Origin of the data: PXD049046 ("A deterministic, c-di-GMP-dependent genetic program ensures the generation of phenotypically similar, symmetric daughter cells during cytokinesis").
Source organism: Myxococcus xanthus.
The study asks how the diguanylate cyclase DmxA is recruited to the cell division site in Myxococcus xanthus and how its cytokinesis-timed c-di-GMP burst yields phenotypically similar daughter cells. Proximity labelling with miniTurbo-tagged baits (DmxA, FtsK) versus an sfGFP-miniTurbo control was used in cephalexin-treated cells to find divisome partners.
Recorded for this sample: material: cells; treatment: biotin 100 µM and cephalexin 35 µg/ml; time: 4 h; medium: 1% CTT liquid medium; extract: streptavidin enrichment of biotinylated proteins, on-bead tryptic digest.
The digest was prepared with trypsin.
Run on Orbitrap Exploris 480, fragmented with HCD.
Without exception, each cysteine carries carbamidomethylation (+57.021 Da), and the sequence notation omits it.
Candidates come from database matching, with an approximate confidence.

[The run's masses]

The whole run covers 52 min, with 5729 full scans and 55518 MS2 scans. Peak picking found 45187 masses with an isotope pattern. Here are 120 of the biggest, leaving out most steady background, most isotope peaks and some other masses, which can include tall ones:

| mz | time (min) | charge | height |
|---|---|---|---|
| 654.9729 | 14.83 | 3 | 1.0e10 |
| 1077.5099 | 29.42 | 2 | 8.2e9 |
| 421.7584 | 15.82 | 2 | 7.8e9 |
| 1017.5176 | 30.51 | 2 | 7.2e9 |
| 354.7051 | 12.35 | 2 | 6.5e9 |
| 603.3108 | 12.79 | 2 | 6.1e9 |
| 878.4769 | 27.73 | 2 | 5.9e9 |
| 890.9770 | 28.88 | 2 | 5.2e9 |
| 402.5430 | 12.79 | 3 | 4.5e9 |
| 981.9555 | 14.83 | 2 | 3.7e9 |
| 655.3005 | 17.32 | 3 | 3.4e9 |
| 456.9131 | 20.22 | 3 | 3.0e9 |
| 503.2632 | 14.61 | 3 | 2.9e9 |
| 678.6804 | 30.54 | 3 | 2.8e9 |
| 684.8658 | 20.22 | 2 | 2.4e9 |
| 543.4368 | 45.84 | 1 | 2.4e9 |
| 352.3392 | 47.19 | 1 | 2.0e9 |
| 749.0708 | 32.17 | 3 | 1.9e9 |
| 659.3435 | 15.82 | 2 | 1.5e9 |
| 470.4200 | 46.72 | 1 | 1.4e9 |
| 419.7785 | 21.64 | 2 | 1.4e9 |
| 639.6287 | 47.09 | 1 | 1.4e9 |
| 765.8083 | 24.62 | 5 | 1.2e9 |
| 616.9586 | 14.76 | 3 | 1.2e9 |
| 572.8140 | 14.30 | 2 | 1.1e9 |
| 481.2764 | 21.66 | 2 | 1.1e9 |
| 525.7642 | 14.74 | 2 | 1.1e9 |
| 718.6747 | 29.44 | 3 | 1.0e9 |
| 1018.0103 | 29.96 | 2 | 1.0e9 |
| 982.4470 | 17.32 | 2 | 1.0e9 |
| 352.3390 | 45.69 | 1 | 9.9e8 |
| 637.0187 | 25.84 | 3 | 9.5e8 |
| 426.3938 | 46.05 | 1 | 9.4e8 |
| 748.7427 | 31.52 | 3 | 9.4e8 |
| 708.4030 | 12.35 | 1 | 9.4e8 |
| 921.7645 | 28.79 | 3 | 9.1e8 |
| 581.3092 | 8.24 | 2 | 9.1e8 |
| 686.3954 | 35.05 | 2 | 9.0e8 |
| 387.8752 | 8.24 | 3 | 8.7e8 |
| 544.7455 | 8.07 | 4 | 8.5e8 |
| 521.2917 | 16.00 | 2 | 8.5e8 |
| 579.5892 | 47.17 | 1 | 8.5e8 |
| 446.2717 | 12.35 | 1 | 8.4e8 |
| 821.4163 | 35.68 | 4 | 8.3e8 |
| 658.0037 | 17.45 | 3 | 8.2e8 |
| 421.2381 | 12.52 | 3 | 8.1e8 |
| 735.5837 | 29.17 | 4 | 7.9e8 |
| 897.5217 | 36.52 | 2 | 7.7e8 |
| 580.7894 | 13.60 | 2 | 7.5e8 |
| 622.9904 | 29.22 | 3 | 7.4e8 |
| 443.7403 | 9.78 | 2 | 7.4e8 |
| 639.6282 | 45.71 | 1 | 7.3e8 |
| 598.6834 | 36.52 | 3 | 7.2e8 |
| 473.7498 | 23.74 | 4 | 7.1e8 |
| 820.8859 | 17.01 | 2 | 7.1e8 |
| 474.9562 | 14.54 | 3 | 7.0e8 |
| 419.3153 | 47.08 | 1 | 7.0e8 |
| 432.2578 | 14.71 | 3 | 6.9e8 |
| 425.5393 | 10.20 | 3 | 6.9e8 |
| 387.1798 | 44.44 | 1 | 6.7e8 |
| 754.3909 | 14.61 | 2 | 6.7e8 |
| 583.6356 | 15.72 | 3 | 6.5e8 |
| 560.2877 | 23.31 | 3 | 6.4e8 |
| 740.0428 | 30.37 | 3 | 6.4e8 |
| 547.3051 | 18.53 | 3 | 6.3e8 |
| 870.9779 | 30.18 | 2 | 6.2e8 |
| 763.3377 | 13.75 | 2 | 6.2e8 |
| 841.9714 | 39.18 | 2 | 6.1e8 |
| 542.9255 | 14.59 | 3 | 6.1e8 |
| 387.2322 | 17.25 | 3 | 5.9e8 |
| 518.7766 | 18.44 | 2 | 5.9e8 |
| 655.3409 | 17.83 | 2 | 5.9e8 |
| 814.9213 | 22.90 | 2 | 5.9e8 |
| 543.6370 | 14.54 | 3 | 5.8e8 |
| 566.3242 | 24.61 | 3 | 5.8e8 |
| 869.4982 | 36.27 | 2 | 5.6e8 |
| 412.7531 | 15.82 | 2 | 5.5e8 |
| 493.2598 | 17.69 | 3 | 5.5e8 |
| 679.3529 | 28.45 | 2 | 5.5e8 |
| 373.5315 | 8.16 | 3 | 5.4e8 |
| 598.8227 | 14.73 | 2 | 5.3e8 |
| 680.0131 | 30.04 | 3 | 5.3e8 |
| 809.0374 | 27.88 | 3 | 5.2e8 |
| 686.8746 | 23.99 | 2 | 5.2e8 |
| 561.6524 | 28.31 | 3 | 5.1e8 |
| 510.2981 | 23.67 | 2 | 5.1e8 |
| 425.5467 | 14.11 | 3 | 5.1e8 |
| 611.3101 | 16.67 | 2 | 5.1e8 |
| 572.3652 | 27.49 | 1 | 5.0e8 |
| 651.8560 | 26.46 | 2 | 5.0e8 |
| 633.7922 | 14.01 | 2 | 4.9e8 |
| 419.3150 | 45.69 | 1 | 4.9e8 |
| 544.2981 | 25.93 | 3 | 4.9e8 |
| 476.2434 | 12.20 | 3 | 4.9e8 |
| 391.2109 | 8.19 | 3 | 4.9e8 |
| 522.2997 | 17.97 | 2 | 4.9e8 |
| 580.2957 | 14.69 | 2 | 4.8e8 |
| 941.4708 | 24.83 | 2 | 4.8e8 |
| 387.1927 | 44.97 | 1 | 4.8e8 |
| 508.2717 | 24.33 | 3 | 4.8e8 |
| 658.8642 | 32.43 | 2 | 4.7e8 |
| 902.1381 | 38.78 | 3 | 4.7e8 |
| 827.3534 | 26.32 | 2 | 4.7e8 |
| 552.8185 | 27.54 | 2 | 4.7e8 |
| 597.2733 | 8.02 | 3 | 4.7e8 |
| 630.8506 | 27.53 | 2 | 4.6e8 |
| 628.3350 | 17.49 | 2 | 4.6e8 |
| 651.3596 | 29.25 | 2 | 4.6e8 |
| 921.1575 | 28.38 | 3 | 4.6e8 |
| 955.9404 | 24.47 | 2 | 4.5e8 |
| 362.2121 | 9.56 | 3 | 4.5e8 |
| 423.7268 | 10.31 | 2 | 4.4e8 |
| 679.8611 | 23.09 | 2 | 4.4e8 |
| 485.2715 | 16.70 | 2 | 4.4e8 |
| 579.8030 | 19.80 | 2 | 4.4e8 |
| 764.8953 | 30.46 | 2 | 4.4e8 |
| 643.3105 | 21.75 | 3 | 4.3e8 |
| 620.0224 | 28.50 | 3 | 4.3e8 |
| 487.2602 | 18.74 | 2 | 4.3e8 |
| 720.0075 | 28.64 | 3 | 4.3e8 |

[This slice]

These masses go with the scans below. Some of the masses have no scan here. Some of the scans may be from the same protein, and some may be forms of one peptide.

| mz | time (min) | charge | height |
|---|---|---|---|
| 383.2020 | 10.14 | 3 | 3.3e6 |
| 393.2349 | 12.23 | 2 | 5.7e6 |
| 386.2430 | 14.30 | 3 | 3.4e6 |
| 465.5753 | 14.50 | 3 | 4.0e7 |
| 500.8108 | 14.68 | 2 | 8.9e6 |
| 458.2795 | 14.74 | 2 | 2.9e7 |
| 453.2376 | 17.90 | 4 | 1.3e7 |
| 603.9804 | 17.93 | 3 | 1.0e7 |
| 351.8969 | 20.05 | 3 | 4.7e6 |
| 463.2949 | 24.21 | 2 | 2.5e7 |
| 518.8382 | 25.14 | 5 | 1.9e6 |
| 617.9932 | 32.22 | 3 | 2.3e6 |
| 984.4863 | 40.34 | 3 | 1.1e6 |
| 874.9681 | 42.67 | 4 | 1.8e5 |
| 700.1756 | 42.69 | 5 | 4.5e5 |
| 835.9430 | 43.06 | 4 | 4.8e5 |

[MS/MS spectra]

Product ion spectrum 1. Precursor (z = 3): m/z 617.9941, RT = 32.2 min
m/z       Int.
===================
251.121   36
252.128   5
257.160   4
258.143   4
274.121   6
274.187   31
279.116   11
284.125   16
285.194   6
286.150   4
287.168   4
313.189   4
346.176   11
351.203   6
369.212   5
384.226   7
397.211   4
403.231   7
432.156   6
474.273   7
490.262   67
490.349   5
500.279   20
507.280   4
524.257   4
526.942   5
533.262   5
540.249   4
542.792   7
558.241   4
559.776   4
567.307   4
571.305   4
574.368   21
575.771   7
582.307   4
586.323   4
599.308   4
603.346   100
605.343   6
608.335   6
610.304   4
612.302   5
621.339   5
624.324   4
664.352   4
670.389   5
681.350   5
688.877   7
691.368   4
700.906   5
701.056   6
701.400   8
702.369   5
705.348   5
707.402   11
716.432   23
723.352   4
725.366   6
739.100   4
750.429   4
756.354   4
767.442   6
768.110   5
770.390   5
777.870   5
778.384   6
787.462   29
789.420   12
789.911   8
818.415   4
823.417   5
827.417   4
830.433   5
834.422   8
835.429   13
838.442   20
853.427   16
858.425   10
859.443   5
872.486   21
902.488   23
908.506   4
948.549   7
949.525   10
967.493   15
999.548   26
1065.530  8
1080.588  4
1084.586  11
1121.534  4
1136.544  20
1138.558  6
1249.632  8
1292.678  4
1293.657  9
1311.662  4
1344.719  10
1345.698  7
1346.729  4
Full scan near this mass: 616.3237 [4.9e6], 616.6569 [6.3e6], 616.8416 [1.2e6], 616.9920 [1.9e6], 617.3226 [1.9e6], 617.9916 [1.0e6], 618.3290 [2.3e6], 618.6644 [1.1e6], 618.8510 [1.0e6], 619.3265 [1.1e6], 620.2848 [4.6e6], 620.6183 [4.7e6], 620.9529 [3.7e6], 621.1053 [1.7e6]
Suggested sequence: FMTKPFTPDAILSEVR - almost certain, 99%
Ion assignments: a2 (251.121) | y2-NH3 (257.160) | y2 (274.187) | b2 (279.116) | int(PDA) (284.125) | int(PFT) (346.176) | int(PDAI) (397.211) | y3 (403.231) | int(TKPF) (474.273) | y4 (490.262) | y9++ (500.279) | b9-H2O++ (524.257) | b9++ (533.262) | b10-H2O++ (559.776) | y5-NH3 (586.323) | y5 (603.346) | y12-NH3++ (664.352) | y6 (716.432) | b13++ (725.366) | y7 (787.462) | b15-H2O++ (830.433) | b7-H2O (835.429) | b7 (853.427) | y8 (902.488) | y9 (999.548) | b10 (1136.544) | b11 (1249.632) | y12 (1344.719) | b12-NH3 (1345.698)

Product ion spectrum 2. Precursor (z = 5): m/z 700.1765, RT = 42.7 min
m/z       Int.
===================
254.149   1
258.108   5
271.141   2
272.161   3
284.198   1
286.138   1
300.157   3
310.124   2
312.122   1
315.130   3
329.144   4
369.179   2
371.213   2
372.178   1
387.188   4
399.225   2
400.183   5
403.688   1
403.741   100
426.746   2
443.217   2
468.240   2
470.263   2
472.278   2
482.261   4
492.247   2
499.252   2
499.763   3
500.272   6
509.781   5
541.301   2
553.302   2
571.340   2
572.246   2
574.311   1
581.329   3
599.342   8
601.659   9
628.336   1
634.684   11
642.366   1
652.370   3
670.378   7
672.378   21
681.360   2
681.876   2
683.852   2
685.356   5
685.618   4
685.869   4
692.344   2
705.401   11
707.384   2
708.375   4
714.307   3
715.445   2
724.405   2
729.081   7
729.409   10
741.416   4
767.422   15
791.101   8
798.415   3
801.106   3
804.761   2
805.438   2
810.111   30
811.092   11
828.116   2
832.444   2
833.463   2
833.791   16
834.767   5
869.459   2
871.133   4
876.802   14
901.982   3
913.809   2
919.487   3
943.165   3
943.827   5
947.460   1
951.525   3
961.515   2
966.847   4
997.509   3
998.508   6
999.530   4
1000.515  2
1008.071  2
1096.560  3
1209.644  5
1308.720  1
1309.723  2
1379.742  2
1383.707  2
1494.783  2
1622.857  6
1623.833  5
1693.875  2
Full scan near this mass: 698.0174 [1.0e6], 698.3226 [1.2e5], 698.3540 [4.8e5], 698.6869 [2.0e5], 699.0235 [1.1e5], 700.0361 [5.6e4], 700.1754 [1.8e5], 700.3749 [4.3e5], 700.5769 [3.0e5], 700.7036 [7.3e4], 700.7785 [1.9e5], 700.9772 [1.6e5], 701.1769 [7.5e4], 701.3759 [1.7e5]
Suggested sequence: SLADLVAAQEAGADAVLVGESLLREPDPGHALRR - almost certain, 99%
Ion assignments: b3-H2O (254.149) | int(QE) (258.108) | int(AAQ) (271.141) | b3 (272.161) | int(LVA) (284.198) | int(DAV) (286.138) | int(LAD) (300.157) | int(AGAD) (315.130) | int(AQE) (329.144) | b4-H2O (369.179) | b4 (387.188) | int(ADLV) (399.225) | int(AAQE) (400.183) | y7++ (403.741) | a5 (472.278) | b5-H2O (482.261) | b5 (500.272) | y9++ (509.781) | b6-H2O (581.329) | b6 (599.342) | y16+++ (601.659) | y17+++ (634.684) | b7-H2O (652.370) | b7 (670.378) | y18+++ (672.378) | y19+++ (705.401) | y20+++ (729.081) | y20+++ M+1 (729.409) | b8 (741.416) | y21+++ (767.422) | y22+++ (791.101) | y23+++ (810.111) | y24+++ (833.791) | y25+++ (876.802) | y16++ (901.982) | y26+++ (919.487) | y27+++ (943.165) | y17++ (951.525) | y28+++ (966.847) | b10 (998.508) | y18++ (1008.071)

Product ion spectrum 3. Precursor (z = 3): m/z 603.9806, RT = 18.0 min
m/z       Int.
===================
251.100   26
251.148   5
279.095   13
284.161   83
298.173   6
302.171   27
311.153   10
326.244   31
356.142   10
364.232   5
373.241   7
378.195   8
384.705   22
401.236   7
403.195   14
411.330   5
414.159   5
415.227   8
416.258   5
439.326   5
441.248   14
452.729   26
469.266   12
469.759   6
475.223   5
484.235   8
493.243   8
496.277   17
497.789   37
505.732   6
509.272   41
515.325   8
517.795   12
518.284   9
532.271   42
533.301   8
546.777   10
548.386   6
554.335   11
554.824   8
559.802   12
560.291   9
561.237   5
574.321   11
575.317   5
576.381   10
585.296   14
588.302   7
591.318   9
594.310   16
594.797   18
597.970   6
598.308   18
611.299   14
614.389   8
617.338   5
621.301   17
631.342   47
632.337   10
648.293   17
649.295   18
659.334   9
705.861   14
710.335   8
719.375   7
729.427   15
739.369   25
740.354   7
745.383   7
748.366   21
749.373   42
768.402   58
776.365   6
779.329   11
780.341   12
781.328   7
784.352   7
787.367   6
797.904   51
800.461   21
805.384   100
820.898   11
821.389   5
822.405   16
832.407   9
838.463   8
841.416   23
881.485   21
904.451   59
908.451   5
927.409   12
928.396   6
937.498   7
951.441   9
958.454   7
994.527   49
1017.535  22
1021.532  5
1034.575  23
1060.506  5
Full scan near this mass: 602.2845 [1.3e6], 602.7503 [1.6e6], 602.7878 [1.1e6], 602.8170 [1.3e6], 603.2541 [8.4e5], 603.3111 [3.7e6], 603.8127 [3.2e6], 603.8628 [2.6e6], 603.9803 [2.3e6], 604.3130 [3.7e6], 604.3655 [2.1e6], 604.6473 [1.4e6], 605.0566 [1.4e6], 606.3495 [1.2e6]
Suggested sequence: KSPSGGDFPHADVVAVAR - almost certain, 99%
Ion assignments: int(PSGGD) (414.159) | y4 (416.258) | y9++ (469.266) | b10++ (505.732) | y10-NH3++ (509.272) | y5 (515.325) | y10++ (517.795) | y16+++ (532.271) | y11++ (591.318) | p-H2O+++ (597.970) | p-NH3+++ (598.308) | y6 (614.389) | b13++ (648.293) | y14++ (705.861) | y7 (729.427) | y15++ (749.373) | b8 (776.365) | y16++ (797.904) | y8 (800.461) | y17-H2O++ (832.407) | y17++ (841.416) | y10-NH3 (1017.535) | y10 (1034.575)
Likely interfering peptide: STLVGHDTFTK, 2+, precursor 603.31. Ions: b3 (302.171) | b4 (401.236) | y4 (496.277) | y5 (611.299) | y7 (805.384) | y8 (904.451) | b9 (958.454)

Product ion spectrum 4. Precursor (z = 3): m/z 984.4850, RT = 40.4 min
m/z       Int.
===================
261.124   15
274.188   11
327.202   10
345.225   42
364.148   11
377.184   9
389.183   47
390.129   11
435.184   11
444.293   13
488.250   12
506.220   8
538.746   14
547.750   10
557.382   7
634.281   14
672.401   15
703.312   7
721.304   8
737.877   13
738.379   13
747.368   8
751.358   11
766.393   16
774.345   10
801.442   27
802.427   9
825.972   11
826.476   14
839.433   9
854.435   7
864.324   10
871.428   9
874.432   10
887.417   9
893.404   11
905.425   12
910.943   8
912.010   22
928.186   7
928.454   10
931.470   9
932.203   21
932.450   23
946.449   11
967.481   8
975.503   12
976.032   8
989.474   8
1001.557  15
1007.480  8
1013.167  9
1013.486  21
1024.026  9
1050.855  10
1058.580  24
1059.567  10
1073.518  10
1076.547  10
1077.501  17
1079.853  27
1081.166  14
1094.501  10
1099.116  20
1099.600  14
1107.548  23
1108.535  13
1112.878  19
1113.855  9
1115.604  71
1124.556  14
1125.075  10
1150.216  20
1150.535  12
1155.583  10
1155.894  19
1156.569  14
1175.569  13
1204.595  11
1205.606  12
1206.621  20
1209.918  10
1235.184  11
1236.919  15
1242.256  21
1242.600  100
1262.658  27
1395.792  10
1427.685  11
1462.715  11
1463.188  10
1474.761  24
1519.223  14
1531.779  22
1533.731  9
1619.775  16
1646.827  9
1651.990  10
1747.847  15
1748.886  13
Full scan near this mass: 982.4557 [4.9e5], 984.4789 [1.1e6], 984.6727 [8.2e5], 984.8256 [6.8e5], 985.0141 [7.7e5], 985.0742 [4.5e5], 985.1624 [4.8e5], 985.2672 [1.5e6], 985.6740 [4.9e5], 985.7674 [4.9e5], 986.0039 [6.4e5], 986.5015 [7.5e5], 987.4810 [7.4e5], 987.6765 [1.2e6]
Suggested sequence: AYEAAGASAISVLTDGPDFGGSLEDLVAVR - highly likely, 90%
Ion assignments: y2 (274.188) | y3 (345.225) | b3 (364.148) | b4 (435.184) | y4 (444.293) | b5 (506.220) | y5 (557.382) | b7 (634.281) | y6 (672.401) | b8-H2O (703.312) | b8 (721.304) | y14++ (737.877) | y14++ M+1 (738.379) | y15++ (766.393) | b9-H2O (774.345) | y7 (801.442) | y17++ (874.432) | b10-H2O (887.417) | b10 (905.425) | y9 (1001.557) | y20++ (1024.026) | y10 (1058.580) | b12-H2O (1073.518) | y22-NH3++ (1107.548) | y11 (1115.604) | y12 (1262.658) | y14 (1474.761) | y15 (1531.779) | y16 (1646.827) | y17 (1747.847)

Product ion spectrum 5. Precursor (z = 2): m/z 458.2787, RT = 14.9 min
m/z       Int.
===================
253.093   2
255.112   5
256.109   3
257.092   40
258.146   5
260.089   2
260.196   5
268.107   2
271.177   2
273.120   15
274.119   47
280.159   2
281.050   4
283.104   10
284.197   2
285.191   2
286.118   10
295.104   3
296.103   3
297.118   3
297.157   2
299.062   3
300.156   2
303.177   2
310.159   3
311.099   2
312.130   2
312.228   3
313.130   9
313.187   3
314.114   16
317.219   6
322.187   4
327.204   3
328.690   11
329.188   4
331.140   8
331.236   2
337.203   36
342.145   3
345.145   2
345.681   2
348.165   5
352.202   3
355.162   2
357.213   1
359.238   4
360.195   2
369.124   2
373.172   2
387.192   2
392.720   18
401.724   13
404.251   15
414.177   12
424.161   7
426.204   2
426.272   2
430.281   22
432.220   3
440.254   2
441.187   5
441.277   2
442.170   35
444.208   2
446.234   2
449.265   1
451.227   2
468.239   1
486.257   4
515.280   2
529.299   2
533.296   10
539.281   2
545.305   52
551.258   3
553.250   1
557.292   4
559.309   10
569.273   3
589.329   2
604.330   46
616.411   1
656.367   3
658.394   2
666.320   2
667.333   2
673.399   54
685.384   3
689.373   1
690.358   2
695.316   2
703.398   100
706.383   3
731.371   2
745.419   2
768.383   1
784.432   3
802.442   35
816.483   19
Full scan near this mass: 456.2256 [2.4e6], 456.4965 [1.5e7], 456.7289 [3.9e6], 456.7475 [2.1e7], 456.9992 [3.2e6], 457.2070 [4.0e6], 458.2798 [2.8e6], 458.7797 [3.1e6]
Suggested sequence: VLVAESGLK - almost certain, 99%
Ion assignments: y5-H2O++ (258.146) | y2 (260.196) | int(LVA) (284.197) | int(VAE) (300.156) | b3 (312.228) | y3 (317.219) | y7++ (352.202) | y4 (404.251) | y5-H2O (515.280) | y5 (533.296) | y6 (604.330) | b7 (656.367) | y7-H2O (685.384) | y7 (703.398) | y8 (816.483)

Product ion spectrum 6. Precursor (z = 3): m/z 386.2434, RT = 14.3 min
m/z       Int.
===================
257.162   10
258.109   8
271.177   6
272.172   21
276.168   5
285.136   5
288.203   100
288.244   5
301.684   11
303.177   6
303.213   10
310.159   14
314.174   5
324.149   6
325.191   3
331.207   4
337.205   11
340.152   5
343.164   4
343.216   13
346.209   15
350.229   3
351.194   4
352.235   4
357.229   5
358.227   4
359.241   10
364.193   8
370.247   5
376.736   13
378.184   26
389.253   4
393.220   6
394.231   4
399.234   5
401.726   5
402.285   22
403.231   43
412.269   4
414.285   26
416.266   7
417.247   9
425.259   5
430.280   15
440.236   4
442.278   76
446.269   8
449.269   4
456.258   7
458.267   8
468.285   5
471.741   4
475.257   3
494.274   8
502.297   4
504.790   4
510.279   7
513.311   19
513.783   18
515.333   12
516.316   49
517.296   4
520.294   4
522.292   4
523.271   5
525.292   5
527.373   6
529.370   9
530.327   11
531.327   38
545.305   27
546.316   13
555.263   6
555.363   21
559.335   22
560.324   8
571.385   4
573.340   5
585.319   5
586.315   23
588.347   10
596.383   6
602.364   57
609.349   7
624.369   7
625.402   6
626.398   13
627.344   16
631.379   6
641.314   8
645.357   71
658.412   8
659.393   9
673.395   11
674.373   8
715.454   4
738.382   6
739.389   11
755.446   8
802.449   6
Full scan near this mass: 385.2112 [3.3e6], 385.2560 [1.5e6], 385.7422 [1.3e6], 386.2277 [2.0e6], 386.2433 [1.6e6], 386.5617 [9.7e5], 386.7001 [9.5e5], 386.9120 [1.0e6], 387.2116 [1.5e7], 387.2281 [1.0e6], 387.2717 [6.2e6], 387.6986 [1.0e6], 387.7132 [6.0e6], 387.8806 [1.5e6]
Suggested sequence: RVSVIAEVKR - almost certain, 99%
Ion assignments: y4-H2O++ (257.162) | y5++ (301.684) | y2 (303.213) | int(IAE) (314.174) | b3 (343.216) | y6++ (358.227) | y3 (402.285) | a4 (414.285) | b4-NH3 (425.259) | b4 (442.278) | y4-H2O (513.311) | y4 (531.327) | b5 (555.363) | y5 (602.364) | b6 (626.398) | y6 (715.454) | b7 (755.446)
Likely interfering peptide: LQIEKDALAR, 3+, precursor 386.23. Ions: y3 (359.241) | y4 (430.280) | y5 (545.305) | y7 (802.449)

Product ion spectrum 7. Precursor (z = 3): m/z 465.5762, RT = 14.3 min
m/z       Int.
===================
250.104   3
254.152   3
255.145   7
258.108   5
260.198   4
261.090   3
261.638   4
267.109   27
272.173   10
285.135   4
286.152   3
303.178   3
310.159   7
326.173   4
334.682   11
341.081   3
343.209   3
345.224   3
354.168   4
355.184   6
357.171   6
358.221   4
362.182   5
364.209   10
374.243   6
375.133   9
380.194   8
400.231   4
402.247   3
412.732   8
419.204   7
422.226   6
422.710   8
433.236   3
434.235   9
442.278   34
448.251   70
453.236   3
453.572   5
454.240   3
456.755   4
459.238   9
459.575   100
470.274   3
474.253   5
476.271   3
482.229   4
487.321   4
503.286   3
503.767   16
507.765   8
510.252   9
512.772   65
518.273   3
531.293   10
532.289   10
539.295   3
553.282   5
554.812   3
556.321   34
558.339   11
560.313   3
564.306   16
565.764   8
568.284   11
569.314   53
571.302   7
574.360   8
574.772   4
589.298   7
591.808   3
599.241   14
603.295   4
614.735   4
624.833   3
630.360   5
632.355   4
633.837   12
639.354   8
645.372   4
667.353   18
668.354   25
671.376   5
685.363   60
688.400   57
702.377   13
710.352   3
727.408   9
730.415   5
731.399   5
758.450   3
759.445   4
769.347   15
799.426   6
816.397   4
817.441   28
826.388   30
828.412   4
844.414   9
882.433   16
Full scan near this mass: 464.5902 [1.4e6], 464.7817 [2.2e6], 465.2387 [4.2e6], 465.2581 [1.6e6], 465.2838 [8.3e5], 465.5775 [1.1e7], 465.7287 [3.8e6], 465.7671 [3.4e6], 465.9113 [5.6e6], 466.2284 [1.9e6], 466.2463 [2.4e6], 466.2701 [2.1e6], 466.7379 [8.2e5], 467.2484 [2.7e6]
Suggested sequence: QELEARPPMAPR - almost certain, 99%
Ion assignments: y2-NH3 (255.145) | b2 (258.108) | y2 (272.173) | y5++ (286.152) | y6++ (334.682) | y3 (343.209) | b3-NH3 (354.168) | b6-H2O++ (355.184) | y7++ (412.732) | y8++ (448.251) | int(EARP) (454.240) | p-H2O+++ (459.575) | int(LEAR) (470.274) | y4 (474.253) | b4-H2O (482.229) | y9-H2O++ (503.767) | y9++ (512.772) | b10-H2O++ (553.282) | y10-H2O++ (560.313) | y10++ (569.314) | y5 (571.302) | y11-H2O++ (624.833) | y11++ (633.837) | y6 (668.354) | b6-NH3 (710.352)

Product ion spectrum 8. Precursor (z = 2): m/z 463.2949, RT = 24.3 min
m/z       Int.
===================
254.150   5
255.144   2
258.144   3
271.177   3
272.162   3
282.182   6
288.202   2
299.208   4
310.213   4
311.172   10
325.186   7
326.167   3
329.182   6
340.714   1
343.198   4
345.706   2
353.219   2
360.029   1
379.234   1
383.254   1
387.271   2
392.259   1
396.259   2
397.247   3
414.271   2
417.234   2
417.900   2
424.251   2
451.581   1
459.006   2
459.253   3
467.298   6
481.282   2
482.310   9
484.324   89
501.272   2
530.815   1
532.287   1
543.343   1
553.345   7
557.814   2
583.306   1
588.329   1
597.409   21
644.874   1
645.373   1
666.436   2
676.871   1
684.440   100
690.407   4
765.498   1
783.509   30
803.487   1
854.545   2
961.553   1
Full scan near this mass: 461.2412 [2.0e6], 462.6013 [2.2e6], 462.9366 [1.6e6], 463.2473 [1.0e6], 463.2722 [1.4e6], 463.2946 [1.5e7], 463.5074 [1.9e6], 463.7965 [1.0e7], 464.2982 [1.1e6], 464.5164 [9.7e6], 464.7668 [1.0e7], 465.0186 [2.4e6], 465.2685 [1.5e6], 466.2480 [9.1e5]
Suggested sequence: AAVSLPVLR - almost certain, 99%
Ion assignments: int(AVS) (258.144) | y2-NH3 (271.177) | y2 (288.202) | y5++ (299.208) | int(LPV) (310.213) | b4-H2O (311.172) | b4 (329.182) | y7-H2O++ (383.254) | y3 (387.271) | y7++ (392.259) | int(VSLP) (397.247) | b5-H2O (424.251) | y4-NH3 (467.298) | y4 (484.324) | y5 (597.409) | y6-H2O (666.436) | y6 (684.440) | y7-H2O (765.498) | y7 (783.509) | y8 (854.545)

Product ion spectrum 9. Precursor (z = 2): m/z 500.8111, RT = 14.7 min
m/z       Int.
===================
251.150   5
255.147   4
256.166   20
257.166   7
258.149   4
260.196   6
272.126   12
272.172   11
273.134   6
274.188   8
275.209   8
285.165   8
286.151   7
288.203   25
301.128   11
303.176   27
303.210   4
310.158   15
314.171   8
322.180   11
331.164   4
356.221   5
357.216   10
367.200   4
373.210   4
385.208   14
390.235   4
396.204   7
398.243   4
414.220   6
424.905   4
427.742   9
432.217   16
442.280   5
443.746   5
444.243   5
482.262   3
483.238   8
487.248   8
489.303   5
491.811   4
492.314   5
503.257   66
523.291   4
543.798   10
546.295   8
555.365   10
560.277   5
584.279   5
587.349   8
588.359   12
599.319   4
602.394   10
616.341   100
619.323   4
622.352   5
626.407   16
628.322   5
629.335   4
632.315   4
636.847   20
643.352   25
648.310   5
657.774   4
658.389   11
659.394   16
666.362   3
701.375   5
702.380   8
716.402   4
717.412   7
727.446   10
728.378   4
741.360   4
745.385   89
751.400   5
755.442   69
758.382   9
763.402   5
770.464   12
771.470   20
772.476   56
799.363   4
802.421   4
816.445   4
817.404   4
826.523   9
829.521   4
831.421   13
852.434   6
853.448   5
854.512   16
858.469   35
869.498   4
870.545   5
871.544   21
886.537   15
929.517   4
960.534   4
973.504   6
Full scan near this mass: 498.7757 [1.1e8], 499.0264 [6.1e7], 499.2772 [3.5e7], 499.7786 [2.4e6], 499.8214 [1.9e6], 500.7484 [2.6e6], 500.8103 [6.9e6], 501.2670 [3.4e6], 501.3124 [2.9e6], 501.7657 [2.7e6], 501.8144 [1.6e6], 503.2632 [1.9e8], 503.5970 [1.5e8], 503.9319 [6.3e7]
Compared with scan 6, this peptide measures about 156.10 Da lighter. Shared peaks include scan 6's b4, b5, b6 and b7.
Suggested sequence: RVSVIAEVK - highly likely, 90%
Ion assignments: y3-H2O (357.216) | b4 (442.280) | p-H2O++ (491.811) | p-H2O++ M+1 (492.314) | b5 (555.365) | b6 (626.407) | y7-H2O (727.446) | b7 (755.442) | y8-H2O (826.523) | b8 (854.512)
Likely interfering peptide: AALELAEQR, 2+, precursor 500.78. Ions: b3 (256.166) | b4 (385.208) | y4 (503.257) | y5 (616.341) | y6 (745.385) | y7 (858.469) | y8 (929.517)

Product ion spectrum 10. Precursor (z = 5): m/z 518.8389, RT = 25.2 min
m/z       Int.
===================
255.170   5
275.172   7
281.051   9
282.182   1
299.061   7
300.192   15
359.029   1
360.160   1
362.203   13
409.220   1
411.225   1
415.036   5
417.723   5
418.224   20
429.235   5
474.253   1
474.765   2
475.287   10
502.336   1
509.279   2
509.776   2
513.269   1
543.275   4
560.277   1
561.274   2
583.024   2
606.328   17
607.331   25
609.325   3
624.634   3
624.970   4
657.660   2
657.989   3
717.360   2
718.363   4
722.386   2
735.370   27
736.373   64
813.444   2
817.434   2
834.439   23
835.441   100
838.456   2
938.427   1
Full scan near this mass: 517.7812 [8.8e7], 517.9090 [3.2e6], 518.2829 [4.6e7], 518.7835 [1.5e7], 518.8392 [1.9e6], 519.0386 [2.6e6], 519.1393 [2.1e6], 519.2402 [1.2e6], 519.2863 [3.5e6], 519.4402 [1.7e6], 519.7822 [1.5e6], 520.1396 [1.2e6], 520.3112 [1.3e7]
Suggested sequence: no reliable match
Several fragments fit a peptide of similar m/z: SLVEMLSAGK, 2+, precursor 517.78. Ions: y3 (275.172) | b3 (300.192) | y4 (362.203) | b4 (429.235) | y5 (475.287) | b5 (560.277) | y6 (606.328) | y7 (735.370) | y8 (834.439)

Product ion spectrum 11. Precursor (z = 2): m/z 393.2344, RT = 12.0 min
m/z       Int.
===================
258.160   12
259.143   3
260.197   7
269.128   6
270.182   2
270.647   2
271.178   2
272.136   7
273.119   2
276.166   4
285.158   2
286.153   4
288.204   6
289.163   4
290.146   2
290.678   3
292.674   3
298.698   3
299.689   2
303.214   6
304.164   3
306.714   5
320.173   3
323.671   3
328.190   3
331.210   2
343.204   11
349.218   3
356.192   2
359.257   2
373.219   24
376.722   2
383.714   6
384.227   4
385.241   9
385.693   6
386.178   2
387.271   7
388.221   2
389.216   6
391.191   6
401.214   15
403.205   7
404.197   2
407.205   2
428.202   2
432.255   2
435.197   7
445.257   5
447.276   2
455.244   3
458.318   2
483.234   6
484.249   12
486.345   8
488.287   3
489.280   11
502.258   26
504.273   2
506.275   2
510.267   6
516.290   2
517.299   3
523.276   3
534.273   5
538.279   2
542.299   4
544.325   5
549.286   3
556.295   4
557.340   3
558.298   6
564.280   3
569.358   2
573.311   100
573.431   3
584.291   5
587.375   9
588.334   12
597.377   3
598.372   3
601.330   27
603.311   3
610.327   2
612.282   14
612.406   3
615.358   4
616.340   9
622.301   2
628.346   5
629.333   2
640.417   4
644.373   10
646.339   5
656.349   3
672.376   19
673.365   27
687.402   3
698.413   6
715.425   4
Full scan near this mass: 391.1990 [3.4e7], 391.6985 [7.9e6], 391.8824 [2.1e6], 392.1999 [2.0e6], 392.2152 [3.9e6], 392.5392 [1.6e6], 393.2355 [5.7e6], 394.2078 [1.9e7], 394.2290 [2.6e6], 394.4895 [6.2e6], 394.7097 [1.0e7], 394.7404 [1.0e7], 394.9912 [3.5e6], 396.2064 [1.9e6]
Suggested sequence: LVGINNR - highly likely, 85%
Ion assignments: b3 (270.182) | y2-NH3 (272.136) | int(GIN) (285.158) | y2 (289.163) | p-H2O++ (384.227) | y3-NH3 (386.178) | y3 (403.205) | y4 (516.290) | y5 (573.311) | y6 (672.376)
Likely interfering peptide: RYYEYPER, 3+, precursor 392.52. Ions: y2 (304.164) | b2 (320.173) | y3 (401.214) | b3 (483.234) | y4 (564.280) | b4 (612.282)

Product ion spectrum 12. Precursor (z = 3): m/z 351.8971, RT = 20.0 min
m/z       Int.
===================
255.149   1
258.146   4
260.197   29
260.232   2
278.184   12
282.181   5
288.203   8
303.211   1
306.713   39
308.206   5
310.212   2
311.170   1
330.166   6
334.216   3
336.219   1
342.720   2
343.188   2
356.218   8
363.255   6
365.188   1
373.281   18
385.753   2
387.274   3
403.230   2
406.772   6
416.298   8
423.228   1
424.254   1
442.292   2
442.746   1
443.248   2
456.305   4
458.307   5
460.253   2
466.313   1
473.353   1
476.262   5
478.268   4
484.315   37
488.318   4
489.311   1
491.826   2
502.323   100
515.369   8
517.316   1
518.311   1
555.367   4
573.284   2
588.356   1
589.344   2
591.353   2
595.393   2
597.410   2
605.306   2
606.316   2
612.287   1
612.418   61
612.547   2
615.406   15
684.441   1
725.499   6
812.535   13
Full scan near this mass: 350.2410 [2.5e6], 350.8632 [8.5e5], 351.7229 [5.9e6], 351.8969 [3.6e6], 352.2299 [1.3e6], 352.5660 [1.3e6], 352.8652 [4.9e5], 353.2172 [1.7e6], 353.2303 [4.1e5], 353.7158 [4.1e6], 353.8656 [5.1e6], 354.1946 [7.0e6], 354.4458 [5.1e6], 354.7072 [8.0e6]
Compared with scan 8, the neutral mass is about 128.09 Da heavier. Moved by the same mass, divided by the ion's charge: scan 8's y2 to 416.298 (y3 here), y3 to 515.369 (y4 here), y4 to 612.418 (y5 here), y5 to 725.499 (y6 here), y5++ to 363.255 (y6++ here).
Suggested sequence: AAVSLPVLRK - almost certain, 99%
Ion assignments: int(AVS) (258.146) | y2 (303.211) | y5++ (306.713) | int(LPV) (310.212) | b4-H2O (311.170) | y6++ (363.255) | y7++ (406.772) | y3 (416.298) | b5-H2O (424.254) | y8++ (456.305) | int(PVLR) (466.313) | y9++ (491.826) | y4 (515.369) | y5-NH3 (595.393) | y5 (612.418) | y6 (725.499) | y7 (812.535)

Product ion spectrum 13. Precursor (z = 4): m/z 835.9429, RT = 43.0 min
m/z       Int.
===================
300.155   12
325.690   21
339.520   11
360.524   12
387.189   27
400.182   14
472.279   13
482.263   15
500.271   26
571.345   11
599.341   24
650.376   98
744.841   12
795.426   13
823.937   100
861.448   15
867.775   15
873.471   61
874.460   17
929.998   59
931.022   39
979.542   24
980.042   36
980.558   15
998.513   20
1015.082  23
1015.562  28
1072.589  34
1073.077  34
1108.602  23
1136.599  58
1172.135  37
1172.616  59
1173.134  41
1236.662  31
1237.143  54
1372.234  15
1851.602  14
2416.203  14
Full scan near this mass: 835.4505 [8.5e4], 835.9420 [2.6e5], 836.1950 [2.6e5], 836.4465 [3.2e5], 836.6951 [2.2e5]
Relative to scan 2, the neutral mass is about 156.10 Da lighter. The peaks in common include that scan's b4, b5, b6 and b10. Shifted by that mass, divided by the ion's charge: scan 2's y7++ to 325.690 (y6++ here), y16++ to 823.937 (y15++ here), y17++ to 873.471 (y16++ here), y18++ to 929.998 (y17++ here).
Suggested sequence: SLADLVAAQEAGADAVLVGESLLREPDPGHALR - highly likely, 90%
Ion assignments: int(LAD) (300.155) | y6++ (325.690) | b4 (387.189) | int(AAQE) (400.182) | a5 (472.279) | b5-H2O (482.263) | b5 (500.271) | a6 (571.345) | b6 (599.341) | y6 (650.376) | y14++ (795.426) | y15++ (823.937) | y16++ (873.471) | y17++ (929.998) | y18++ (979.542) | y18++ M+1 (980.042) | b10 (998.513) | y19++ (1015.082) | y20++ (1072.589) | y22++ (1136.599) | y23++ (1172.135) | y24++ (1236.662)

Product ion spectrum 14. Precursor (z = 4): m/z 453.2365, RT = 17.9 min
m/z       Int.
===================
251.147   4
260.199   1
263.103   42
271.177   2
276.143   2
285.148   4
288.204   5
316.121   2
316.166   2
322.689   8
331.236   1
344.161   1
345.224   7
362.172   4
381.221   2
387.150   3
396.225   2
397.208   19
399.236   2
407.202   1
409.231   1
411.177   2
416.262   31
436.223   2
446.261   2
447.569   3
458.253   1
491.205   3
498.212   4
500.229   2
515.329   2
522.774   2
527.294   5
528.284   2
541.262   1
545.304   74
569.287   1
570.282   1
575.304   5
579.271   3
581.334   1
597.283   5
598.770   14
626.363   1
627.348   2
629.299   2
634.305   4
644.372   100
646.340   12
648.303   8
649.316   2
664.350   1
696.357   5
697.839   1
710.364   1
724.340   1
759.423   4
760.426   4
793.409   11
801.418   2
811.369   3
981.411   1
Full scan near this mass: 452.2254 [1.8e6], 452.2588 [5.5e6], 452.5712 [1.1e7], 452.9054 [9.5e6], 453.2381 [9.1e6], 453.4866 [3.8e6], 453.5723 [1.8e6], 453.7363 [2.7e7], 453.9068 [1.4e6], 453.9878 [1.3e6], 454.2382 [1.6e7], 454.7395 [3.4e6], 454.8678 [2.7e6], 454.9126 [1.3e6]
The same neutral mass as scan 3, in a different charge state and at about the same time. The peaks in common include scan 3's b13++, y4 and y5.
Suggested sequence: KSPSGGDFPHADVVAVAR - highly likely, 90%
Ion assignments: y3 (345.224) | y4-NH3 (399.236) | y4 (416.262) | y5 (515.329) | b11++ (541.262) | b12++ (598.770) | b13++ (648.303) | b14++ (697.839)
Likely interfering peptide: IHCSVLAEDAIK, 3+, precursor 452.57. Ions: y2 (260.199) | y3 (331.236) | b3 (411.177) | y4 (446.261) | b4 (498.212) | y5 (575.304) | b5 (597.283) | y6 (646.340) | b6 (710.364) | y7 (759.423)

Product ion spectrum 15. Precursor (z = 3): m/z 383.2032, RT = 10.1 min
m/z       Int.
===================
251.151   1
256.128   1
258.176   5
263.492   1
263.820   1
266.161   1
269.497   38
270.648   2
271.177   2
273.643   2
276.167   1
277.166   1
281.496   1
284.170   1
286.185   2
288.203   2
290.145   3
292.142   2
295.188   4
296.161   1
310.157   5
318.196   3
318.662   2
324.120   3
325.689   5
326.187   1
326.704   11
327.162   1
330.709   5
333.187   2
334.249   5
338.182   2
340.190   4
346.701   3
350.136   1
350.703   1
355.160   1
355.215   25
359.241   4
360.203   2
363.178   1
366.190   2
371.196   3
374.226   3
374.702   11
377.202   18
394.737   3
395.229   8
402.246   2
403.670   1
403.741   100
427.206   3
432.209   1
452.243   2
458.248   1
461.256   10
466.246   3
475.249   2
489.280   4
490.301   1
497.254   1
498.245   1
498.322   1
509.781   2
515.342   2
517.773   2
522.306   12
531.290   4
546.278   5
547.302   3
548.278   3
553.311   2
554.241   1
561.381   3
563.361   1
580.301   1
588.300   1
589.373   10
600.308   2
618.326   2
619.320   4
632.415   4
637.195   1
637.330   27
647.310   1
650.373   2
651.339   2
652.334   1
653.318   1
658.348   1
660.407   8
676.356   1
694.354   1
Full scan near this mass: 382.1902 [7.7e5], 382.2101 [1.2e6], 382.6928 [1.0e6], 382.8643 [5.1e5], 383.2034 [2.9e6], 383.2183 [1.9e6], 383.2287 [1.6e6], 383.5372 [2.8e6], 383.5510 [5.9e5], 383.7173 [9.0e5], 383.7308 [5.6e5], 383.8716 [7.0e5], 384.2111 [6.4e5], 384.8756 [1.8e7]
Suggested sequence: EPDPGHALRR - almost certain, 98%
Ion assignments: y4++ (258.176) | y7+++ (269.497) | int(PGH) (292.142) | b3-H2O (324.120) | y5++ (326.704) | y9+++ (340.190) | y6-NH3++ (346.701) | y6++ (355.215) | int(PGHA) (363.178) | p-H2O+++ (377.202) | y7-NH3++ (395.229) | y7++ (403.741) | y8++ (461.256) | y9++ (509.781) | y4 (515.342)

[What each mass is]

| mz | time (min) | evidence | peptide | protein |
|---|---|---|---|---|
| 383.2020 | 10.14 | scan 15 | EPDPGHALRR | trpC |
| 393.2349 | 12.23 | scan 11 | LVGINNR | trpC |
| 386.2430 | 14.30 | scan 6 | RVSVIAEVKR | trpC |
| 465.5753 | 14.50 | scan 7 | QELEARPPMAPR | trpC |
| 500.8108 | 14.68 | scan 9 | RVSVIAEVK | trpC |
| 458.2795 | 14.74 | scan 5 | VLVAESGLK | trpC |
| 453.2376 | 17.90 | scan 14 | KSPSGGDFPHADVVAVAR | trpC |
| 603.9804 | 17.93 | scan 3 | KSPSGGDFPHADVVAVAR | trpC |
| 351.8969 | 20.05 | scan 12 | AAVSLPVLRK | trpC |
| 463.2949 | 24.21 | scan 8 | AAVSLPVLR | trpC |
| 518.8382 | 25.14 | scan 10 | unassigned | - |
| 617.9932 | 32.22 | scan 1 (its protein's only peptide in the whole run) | FMTKPFTPDAILSEVR | Two-component system response regulator (A0AAE6G6L3) (rests on one peptide) |
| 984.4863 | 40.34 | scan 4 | AYEAAGASAISVLTDGPDFGGSLEDLVAVR | trpC |
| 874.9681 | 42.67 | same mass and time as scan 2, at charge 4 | SLADLVAAQEAGADAVLVGESLLREPDPGHALRR | trpC |
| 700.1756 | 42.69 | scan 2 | SLADLVAAQEAGADAVLVGESLLREPDPGHALRR | trpC |
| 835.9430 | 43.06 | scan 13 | SLADLVAAQEAGADAVLVGESLLREPDPGHALR | trpC |

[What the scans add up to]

- Scans 2, 3, 4, 5, 6, 7, 8, 9, 11, 12, 13, 14 and 15: 12 peptides of Indole-3-glycerol phosphate synthase (trpC, Q1CZH5). These scans cover residues 16-27, 47-114, 180-186 and 211-253 of its 262 residues.